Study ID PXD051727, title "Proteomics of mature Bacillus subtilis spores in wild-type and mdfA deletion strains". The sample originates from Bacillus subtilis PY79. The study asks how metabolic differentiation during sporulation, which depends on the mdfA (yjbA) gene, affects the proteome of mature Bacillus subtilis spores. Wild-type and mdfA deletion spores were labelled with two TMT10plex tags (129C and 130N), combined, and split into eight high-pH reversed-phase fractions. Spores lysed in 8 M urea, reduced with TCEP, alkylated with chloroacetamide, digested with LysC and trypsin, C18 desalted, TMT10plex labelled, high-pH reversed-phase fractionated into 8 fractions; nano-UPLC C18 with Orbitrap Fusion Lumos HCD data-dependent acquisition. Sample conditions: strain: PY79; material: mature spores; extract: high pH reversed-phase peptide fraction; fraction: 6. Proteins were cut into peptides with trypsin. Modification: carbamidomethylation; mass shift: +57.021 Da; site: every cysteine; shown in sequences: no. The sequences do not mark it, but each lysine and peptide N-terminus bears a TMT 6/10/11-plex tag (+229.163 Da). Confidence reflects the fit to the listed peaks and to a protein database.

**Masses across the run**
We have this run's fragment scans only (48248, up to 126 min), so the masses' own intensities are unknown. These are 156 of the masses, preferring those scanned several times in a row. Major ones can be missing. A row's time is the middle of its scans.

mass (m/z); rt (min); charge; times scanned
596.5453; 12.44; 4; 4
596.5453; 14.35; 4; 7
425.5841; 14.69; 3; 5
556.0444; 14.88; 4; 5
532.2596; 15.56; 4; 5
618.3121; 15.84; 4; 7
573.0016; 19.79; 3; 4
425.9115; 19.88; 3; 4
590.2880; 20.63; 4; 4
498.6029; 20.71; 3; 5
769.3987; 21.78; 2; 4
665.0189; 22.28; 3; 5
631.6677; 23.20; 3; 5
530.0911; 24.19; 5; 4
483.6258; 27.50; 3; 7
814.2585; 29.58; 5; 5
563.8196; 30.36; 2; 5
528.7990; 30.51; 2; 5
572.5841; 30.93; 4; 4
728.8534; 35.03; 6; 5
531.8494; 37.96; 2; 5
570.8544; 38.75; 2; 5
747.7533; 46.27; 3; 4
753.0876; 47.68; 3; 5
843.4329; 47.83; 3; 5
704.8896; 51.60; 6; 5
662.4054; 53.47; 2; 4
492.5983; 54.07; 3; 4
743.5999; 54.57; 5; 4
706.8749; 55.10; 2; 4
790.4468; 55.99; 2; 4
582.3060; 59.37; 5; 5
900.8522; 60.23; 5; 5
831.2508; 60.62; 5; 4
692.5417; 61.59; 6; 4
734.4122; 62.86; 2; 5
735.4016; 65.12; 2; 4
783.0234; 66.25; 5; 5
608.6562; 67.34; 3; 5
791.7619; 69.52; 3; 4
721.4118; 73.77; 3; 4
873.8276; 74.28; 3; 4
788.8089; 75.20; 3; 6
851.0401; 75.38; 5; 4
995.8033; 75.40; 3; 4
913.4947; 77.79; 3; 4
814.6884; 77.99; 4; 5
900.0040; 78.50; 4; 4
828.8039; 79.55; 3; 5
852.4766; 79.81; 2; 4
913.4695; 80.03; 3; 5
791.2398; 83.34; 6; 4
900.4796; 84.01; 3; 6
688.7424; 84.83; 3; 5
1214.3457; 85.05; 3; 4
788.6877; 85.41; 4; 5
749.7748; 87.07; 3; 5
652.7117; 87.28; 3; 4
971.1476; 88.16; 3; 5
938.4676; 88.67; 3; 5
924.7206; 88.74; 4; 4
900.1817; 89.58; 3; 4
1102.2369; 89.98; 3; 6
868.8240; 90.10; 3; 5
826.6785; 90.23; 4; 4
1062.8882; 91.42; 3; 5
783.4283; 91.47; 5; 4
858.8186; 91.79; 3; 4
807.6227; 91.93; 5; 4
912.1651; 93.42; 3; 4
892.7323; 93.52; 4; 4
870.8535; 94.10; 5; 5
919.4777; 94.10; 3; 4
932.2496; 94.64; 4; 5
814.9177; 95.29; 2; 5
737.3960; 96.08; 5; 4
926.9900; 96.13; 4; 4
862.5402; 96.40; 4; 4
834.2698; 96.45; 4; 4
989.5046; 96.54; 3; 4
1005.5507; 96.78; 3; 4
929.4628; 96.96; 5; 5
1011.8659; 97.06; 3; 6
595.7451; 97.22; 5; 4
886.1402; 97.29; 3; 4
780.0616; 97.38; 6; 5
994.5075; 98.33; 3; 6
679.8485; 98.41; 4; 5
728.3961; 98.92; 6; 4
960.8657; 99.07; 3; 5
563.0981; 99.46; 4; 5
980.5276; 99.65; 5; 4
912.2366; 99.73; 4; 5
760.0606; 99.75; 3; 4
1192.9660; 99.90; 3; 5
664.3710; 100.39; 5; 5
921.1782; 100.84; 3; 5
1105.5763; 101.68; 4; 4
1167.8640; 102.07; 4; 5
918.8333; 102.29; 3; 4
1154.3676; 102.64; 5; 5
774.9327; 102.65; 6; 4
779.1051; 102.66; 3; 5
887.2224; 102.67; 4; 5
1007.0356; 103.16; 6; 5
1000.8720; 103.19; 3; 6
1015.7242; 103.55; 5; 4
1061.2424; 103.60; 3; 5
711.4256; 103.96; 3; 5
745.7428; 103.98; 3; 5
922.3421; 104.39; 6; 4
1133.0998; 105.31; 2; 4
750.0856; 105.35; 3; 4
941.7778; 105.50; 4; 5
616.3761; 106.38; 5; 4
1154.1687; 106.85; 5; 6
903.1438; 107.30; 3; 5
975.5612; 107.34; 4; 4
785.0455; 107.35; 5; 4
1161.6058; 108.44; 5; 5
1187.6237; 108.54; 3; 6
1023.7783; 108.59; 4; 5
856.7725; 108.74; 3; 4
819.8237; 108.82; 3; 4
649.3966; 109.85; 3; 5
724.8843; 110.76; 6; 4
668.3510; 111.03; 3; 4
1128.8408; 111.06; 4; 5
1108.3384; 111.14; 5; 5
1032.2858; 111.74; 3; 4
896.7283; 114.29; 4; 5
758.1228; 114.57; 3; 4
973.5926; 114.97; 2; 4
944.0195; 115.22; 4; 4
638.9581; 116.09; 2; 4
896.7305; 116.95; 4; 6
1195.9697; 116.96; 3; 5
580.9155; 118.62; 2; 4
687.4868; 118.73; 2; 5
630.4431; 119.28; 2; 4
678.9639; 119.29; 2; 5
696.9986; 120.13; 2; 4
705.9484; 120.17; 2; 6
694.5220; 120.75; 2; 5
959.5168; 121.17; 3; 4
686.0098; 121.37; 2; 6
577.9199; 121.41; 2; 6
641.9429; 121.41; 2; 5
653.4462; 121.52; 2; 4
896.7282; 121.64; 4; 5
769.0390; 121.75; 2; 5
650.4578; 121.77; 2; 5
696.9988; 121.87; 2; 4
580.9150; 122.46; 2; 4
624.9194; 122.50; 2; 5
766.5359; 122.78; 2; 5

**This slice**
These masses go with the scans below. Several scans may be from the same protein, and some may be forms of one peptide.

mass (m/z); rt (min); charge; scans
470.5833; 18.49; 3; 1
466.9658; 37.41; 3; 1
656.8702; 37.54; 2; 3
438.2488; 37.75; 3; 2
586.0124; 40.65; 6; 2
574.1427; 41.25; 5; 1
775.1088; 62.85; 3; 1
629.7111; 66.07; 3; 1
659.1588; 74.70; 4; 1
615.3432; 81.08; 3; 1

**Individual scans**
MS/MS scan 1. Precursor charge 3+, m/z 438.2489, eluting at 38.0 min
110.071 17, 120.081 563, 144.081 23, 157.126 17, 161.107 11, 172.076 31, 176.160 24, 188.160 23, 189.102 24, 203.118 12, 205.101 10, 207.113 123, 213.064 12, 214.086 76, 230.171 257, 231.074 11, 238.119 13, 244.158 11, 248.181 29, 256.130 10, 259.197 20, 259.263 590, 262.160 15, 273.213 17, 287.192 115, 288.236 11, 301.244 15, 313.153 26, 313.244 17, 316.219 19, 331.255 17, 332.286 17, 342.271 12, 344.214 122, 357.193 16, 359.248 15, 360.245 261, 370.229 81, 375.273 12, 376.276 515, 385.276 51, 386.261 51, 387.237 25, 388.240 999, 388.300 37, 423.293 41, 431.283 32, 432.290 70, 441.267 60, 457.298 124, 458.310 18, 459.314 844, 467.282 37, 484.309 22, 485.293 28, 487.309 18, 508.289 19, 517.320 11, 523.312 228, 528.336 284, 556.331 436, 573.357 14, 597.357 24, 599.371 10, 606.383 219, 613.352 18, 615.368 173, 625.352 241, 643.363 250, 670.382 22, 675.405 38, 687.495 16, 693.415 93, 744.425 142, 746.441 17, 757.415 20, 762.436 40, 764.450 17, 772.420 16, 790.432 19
Candidates:
1. GTPASFM(+15.99)K [99%]
What each peak is:
120.08 → F immonium
230.17 → cleaved tag
238.12 → internal PAS-H2O
256.13 → internal PAS
259.20 → a1
262.16 → y2^2
287.19 → b1
359.25 → y1-NH3
360.25 → a2
370.23 → b2-H2O
376.28 → y1
388.24 → b2
457.30 → a3
459.31 → y2-CH4SO
467.28 → b3-H2O
485.29 → b3
523.31 → y2
528.34 → a4
556.33 → b4
606.38 → y3-CH4SO
615.37 → a5
625.35 → b5-H2O
643.36 → b5
670.38 → y3
693.42 → y4-CH4SO
757.42 → y4
762.44 → a6
764.45 → y5-CH4SO
772.42 → b6-H2O
790.43 → b6

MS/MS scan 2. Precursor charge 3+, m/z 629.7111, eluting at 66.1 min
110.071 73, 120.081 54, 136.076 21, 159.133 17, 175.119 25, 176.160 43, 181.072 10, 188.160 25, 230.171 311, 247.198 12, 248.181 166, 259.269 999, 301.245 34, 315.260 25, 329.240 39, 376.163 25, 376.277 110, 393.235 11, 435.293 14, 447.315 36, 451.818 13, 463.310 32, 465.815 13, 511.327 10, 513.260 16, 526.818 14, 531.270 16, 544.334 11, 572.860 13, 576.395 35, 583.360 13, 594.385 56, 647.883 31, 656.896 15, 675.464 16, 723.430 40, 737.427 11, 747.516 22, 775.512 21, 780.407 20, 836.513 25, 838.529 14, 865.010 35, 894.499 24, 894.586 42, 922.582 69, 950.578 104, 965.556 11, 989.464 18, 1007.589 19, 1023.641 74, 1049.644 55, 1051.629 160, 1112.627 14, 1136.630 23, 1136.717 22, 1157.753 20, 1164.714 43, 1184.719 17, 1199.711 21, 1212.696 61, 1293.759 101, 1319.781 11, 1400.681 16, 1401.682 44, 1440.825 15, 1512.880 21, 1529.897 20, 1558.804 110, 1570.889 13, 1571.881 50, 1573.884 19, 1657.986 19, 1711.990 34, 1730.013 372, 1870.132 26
Candidates:
1. SKTFELEFAK [99%]
What each peak is:
120.08 → F immonium
230.17 → cleaved tag
376.28 → y1
447.32 → y2
594.39 → y3
723.43 → y4
747.52 → a3
775.51 → b3
836.51 → y5
894.59 → a4
922.58 → b4
965.56 → y6
1051.63 → b5
1112.63 → y7
1136.72 → a6
1164.71 → b6
1293.76 → b7
1440.83 → b8

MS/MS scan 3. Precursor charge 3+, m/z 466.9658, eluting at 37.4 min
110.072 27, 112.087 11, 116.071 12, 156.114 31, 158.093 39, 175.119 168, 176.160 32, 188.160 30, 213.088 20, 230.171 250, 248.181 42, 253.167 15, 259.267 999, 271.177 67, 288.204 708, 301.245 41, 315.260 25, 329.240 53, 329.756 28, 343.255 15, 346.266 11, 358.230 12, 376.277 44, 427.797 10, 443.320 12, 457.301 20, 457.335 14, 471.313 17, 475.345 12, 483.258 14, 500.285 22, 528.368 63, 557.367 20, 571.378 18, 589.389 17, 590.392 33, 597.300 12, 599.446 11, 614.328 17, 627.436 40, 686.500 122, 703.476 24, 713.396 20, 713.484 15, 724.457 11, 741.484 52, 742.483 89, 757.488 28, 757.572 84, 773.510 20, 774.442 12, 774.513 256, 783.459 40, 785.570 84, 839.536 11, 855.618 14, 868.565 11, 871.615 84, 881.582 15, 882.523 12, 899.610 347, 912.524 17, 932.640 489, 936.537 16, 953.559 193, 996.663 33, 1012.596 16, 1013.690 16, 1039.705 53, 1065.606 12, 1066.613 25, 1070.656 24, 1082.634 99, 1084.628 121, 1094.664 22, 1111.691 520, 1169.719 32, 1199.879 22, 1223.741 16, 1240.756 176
Candidates:
1. VKVNPDLR [99%]
What each peak is:
112.09 → R-NH3 immonium
158.09 → y1-NH3
175.12 → y1
230.17 → cleaved tag
271.18 → y2-NH3
288.20 → y2
301.25 → a1
329.24 → b1
483.26 → y4-NH3
500.29 → y4
571.38 → internal KVN
597.30 → y5-NH3
614.33 → y5
686.50 → b2
713.40 → y6
757.57 → a3
785.57 → b3
871.62 → a4
899.61 → b4
996.66 → b5
1070.66 → y7
1094.66 → b6-NH3
1111.69 → b6

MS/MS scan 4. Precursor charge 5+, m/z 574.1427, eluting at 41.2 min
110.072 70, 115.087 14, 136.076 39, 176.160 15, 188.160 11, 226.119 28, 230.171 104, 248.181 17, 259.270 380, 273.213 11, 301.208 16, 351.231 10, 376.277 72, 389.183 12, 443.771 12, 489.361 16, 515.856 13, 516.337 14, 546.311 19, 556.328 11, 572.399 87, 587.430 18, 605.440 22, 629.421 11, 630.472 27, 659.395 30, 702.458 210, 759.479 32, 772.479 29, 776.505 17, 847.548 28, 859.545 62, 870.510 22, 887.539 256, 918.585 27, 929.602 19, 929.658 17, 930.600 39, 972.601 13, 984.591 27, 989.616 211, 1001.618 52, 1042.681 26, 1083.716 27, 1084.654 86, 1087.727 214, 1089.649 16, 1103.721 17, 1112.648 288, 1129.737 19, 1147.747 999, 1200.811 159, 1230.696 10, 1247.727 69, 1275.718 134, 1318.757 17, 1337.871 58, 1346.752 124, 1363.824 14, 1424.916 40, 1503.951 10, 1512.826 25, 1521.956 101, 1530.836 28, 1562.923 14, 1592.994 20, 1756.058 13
Candidates:
1. KNGQPQYAPSHLGTKPVK [90%]
What each peak is:
110.07 → H immonium
136.08 → Y immonium
230.17 → cleaved tag
376.28 → y1
389.18 → internal PQY
515.86 → y5^2
516.34 → internal GTK
572.40 → y3
587.43 → b1
629.42 → internal LGTK
929.66 → y4
1087.73 → y6
1200.81 → y7
1337.87 → y8
1424.92 → y9
1503.95 → y10-H2O
1512.83 → b10-NH3
1521.96 → y10
1592.99 → y11
1756.06 → y12
Likely also present: AGSTLIK, 2+, precursor 574.38. Ions: y2 489.36, b4 546.31, b5 659.40, b6 772.48, y6 847.55

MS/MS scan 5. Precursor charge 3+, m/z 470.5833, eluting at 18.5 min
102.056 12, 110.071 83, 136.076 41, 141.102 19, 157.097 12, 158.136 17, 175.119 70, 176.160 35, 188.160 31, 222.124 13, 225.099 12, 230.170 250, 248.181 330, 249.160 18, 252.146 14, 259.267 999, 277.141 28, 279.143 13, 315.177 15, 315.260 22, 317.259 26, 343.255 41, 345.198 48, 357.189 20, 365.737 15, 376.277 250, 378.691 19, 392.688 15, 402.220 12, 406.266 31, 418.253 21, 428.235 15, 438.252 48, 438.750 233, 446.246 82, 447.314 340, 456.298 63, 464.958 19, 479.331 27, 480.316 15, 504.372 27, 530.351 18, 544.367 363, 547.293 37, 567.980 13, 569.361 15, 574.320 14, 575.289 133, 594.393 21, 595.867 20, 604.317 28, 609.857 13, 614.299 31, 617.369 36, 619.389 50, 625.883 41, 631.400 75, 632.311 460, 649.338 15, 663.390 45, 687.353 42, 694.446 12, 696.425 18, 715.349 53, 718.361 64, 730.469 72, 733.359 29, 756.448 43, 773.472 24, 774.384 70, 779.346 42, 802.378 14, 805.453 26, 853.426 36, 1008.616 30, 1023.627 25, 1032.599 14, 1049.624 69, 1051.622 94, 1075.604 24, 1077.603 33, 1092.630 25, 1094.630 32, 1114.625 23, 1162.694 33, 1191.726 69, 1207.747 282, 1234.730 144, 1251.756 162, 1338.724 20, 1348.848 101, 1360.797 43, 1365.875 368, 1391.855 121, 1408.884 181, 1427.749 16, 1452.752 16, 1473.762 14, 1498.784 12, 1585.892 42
Candidates: no reliable match

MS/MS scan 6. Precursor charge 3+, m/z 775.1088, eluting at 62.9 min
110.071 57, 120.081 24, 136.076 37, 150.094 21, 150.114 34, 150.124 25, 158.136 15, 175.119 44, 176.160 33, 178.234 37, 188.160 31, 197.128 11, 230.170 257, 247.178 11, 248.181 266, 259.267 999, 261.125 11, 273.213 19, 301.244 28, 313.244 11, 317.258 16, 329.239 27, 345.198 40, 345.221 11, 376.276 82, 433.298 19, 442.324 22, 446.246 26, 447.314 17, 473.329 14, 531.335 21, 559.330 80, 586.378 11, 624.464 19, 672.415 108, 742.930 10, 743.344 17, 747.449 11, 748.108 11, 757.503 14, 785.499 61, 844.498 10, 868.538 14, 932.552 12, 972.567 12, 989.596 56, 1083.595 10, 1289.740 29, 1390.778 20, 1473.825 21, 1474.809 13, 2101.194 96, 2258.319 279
Candidates: none found

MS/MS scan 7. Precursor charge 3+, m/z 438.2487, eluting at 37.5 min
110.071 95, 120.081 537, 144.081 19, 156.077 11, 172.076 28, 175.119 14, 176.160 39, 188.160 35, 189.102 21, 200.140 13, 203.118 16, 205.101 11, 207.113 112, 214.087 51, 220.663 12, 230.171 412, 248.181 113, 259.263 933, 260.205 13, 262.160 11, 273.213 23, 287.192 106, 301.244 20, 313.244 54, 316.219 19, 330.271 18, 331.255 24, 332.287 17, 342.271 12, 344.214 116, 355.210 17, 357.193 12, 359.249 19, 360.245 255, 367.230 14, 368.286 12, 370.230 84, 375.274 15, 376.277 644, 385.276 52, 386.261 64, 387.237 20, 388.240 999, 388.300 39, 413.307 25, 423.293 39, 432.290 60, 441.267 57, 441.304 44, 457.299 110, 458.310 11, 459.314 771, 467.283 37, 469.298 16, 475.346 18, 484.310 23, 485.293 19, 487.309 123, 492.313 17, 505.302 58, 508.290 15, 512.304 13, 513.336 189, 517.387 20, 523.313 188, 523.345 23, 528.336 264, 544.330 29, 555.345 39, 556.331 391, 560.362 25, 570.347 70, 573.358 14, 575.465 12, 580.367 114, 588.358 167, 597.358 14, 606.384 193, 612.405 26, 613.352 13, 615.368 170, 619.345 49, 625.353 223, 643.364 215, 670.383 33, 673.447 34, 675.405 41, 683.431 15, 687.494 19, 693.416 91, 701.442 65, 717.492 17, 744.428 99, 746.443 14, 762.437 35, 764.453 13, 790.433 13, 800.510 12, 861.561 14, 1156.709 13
Same precursor as scan 1. Shared peaks include scan 1's b3, b4, b5, b6, y1, y2, y2^2 and y3.
Candidates:
1. GTPASFM(+15.99)K [99%]
What each peak is:
120.08 → F immonium
230.17 → cleaved tag
262.16 → y2^2
287.19 → b1
359.25 → y1-NH3
360.25 → a2
370.23 → b2-H2O
376.28 → y1
388.24 → b2
457.30 → a3
459.31 → y2-CH4SO
467.28 → b3-H2O
485.29 → b3
505.30 → y2-H2O
523.31 → y2
528.34 → a4
556.33 → b4
606.38 → y3-CH4SO
615.37 → a5
625.35 → b5-H2O
643.36 → b5
670.38 → y3
693.42 → y4-CH4SO
762.44 → a6
764.45 → y5-CH4SO
790.43 → b6

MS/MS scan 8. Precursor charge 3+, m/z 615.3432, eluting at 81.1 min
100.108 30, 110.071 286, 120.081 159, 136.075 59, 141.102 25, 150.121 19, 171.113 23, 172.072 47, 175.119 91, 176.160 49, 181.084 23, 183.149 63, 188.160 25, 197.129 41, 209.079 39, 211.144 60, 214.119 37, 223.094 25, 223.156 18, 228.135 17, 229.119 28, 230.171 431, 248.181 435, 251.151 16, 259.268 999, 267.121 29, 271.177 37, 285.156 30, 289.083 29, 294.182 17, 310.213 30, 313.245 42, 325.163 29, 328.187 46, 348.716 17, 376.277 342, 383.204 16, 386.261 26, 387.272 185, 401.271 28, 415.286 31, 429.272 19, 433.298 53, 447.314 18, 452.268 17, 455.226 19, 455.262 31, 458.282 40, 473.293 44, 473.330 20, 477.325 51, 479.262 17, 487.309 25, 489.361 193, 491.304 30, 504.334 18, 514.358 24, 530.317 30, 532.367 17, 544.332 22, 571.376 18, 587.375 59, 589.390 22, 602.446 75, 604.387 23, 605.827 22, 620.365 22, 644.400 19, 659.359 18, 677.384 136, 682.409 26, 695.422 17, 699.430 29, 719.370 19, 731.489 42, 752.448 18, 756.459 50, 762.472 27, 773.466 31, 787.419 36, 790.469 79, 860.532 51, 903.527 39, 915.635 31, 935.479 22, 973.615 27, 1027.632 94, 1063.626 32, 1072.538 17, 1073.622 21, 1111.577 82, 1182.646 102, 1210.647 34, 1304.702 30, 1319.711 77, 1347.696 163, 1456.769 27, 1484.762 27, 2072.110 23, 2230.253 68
Candidates: none found

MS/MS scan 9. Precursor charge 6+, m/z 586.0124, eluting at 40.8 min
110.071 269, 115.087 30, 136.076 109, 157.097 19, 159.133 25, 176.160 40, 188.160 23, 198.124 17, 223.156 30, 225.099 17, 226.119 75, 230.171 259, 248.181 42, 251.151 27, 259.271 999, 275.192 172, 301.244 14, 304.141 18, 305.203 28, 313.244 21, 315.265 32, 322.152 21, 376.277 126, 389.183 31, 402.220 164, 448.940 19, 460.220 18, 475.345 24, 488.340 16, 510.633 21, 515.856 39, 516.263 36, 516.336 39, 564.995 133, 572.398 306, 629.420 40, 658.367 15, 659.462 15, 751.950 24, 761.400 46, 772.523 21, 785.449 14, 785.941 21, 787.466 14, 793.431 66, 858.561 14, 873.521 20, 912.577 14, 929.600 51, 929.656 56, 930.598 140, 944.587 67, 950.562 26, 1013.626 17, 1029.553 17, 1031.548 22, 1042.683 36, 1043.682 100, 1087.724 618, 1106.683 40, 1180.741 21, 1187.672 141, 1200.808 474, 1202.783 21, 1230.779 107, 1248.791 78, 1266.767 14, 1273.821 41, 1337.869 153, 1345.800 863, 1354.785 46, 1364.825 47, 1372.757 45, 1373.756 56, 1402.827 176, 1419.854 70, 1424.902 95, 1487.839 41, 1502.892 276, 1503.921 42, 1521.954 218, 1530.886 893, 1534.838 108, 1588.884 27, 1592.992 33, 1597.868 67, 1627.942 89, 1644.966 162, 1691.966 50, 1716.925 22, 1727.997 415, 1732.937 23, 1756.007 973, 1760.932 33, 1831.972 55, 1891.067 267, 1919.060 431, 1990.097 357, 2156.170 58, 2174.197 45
Against scan 4, this peptide measures about 644.35 Da heavier. Recurring here: scan 4's y4, y5^2, y6, y7, y8, y9, y10 and y11.
Candidates:
1. GN(+0.98)NKKN(+0.98)GQPQYAPSHLGTKPVK [95%]
What each peak is:
110.07 → H immonium
136.08 → Y immonium
198.12 → internal QP-CO
223.16 → internal HL-CO
225.10 → internal SH
226.12 → internal QP
230.17 → cleaved tag
251.15 → internal HL
304.14 → internal PSH-H2O
322.15 → internal PSH
376.28 → y1
389.18 → internal PQY
402.22 → b2
460.22 → internal PQYA
475.35 → y2
515.86 → y5^2
516.26 → b3
516.34 → internal GTK
572.40 → y3
629.42 → internal LGTK
873.52 → b4
929.66 → y4
1087.72 → y6
1200.81 → y7
1202.78 → a5
1230.78 → b5
1337.87 → y8
1345.80 → b6
1402.83 → b7
1424.90 → y9
1502.89 → a8
1521.95 → y10
1530.89 → b8
1592.99 → y11
1627.94 → b9
1728.00 → a10
1756.01 → b10
1891.07 → a11
1919.06 → b11
1990.10 → b12
2156.17 → b14-H2O
2174.20 → b14

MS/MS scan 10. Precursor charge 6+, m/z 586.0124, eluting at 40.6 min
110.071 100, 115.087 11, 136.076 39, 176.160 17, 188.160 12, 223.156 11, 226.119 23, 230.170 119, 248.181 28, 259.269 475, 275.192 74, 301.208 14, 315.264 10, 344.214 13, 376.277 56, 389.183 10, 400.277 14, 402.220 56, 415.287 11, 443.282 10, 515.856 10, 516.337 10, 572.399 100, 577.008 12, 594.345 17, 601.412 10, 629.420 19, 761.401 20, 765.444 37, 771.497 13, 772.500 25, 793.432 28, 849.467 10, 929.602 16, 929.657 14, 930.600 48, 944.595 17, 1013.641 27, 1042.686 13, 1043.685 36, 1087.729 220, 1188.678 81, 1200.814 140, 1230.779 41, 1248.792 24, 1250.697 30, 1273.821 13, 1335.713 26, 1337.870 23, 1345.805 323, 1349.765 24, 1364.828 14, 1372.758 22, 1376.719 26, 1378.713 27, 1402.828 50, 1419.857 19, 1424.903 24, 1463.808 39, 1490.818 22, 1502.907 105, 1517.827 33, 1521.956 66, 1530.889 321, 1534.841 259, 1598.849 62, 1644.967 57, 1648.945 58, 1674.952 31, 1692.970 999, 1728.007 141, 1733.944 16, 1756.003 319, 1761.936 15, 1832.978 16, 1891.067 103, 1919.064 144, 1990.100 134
Same precursor as scan 9 and at about the same time. Recurring here: that scan's y3, y4, y5^2, y6, y7, y8, y9 and y10.
Candidates:
1. GN(+0.98)NKKN(+0.98)GQPQYAPSHLGTKPVK [90%]
What each peak is:
110.07 → H immonium
136.08 → Y immonium
230.17 → cleaved tag
376.28 → y1
389.18 → internal PQY
402.22 → b2
515.86 → y5^2
516.34 → internal GTK
572.40 → y3
629.42 → internal LGTK
929.66 → y4
944.60 → internal N(+0.98)NKK
1087.73 → y6
1200.81 → y7
1230.78 → b5
1337.87 → y8
1345.81 → b6
1402.83 → b7
1424.90 → y9
1521.96 → y10
1530.89 → b8
1728.01 → a10
1756.00 → b10
1891.07 → a11
1919.06 → b11
1990.10 → b12

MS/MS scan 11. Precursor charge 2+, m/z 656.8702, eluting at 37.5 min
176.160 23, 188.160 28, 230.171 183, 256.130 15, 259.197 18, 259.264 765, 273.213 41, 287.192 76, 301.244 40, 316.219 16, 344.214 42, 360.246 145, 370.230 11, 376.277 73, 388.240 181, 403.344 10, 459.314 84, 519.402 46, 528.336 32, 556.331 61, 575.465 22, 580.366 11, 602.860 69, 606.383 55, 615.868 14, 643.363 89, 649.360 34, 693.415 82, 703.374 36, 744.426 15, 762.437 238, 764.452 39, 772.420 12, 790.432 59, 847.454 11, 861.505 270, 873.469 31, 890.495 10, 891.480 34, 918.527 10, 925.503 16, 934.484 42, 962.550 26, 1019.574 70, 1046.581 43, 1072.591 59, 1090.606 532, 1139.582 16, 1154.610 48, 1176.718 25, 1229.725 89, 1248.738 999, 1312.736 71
The same neutral mass as scan 1, at another charge and at about the same time. Shared peaks include that scan's b1, b2, b4, b5, b6 and y1.
Candidates:
1. GTPASFM(+15.99)K [90%]
What each peak is:
230.17 → cleaved tag
259.20 → a1
287.19 → b1
360.25 → a2
370.23 → b2-H2O
376.28 → y1
388.24 → b2
459.31 → y2-CH4SO
528.34 → a4
556.33 → b4
606.38 → y3-CH4SO
643.36 → b5
693.42 → y4-CH4SO
762.44 → a6
764.45 → y5-CH4SO
772.42 → b6-H2O
790.43 → b6
861.51 → y6-CH4SO
873.47 → b7-CH4SO
925.50 → y6
962.55 → y7-CH4SO
1312.74 → p

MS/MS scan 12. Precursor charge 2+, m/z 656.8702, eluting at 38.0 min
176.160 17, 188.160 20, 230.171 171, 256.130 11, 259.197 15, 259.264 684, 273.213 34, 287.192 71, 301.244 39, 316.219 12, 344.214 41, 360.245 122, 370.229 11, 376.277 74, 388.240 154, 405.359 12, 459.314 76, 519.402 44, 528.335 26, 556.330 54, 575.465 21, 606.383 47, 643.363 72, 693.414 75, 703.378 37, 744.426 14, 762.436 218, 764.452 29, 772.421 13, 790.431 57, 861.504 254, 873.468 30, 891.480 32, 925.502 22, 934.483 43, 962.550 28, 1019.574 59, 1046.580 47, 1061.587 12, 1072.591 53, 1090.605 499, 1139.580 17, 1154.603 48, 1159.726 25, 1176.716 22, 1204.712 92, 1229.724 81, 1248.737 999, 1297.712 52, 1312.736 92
Same precursor as scan 11. Recurring here: scan 11's b1, b2, b4, b5, b6, y1 and y6.
Candidates:
1. GTPASFM(+15.99)K [90%]
What each peak is:
230.17 → cleaved tag
259.20 → a1
287.19 → b1
360.25 → a2
370.23 → b2-H2O
376.28 → y1
388.24 → b2
459.31 → y2-CH4SO
528.34 → a4
556.33 → b4
606.38 → y3-CH4SO
643.36 → b5
693.41 → y4-CH4SO
762.44 → a6
764.45 → y5-CH4SO
772.42 → b6-H2O
790.43 → b6
861.50 → y6-CH4SO
873.47 → b7-CH4SO
925.50 → y6
962.55 → y7-CH4SO
1312.74 → p

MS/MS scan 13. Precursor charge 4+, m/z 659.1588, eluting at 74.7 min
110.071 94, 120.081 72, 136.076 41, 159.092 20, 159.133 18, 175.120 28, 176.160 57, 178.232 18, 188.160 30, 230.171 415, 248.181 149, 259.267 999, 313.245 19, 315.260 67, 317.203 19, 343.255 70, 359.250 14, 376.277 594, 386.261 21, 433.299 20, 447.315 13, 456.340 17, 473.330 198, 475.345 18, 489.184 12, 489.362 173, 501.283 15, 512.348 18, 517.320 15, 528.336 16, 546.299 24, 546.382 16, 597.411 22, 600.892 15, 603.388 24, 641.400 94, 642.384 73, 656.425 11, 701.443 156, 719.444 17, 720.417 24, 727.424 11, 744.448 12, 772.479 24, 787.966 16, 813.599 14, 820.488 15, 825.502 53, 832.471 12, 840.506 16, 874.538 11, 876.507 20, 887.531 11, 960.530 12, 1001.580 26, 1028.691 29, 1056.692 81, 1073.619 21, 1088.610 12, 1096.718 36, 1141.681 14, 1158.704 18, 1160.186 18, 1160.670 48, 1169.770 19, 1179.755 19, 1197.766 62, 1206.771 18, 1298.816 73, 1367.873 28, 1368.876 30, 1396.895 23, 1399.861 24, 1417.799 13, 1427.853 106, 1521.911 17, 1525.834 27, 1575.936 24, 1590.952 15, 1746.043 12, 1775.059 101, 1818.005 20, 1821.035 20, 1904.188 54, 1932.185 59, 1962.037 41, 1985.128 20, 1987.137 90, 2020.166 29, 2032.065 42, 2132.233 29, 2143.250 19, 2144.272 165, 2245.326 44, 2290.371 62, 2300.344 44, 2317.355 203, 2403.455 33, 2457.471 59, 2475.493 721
Candidates:
1. LIKGGELEEFKPDIK picked at isotope +1 [99%]
What each peak is:
120.08 → F immonium
230.17 → cleaved tag
315.26 → a1
343.26 → b1
359.25 → y1-NH3
376.28 → y1
456.34 → b2
489.36 → y2
603.39 → y6^2
641.40 → b8-NH3^2
701.44 → y4
787.97 → b10^2
813.60 → b3
1028.69 → a6
1056.69 → b6
1169.77 → b7
1298.82 → b8
1399.86 → a9
1427.85 → b9
1904.19 → a11
1932.19 → b11
2144.27 → b13
2290.37 → y14

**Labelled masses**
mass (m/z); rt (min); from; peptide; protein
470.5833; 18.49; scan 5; unlabelled; -
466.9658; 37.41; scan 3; VKVNPDLR; yumB
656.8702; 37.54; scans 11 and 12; GTPASFM(+15.99)K; yumB
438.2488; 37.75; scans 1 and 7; GTPASFM(+15.99)K; yumB
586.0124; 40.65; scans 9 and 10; GN(+0.98)NKKN(+0.98)GQPQYAPSHLGTKPVK; sspN
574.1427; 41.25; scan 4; KNGQPQYAPSHLGTKPVK; sspN
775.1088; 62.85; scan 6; unlabelled; -
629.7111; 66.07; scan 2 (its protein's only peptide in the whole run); SKTFELEFAK; yozO (rests on one peptide)
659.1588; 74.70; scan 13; LIKGGELEEFKPDIK picked at isotope +1; yumB
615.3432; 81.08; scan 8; unlabelled; -

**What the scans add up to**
- Scans 1, 3, 7, 11, 12 and 13: 3 peptides of NADH dehydrogenase-like protein YumB (yumB, O05267). These scans cover residues 284-291, 337-351 and 373-380 of its 406 residues.
- Scans 4, 9 and 10: 2 peptides of Small, acid-soluble spore protein N (sspN, Q7WY69). These scans cover residues 2-23 of its 48 residues.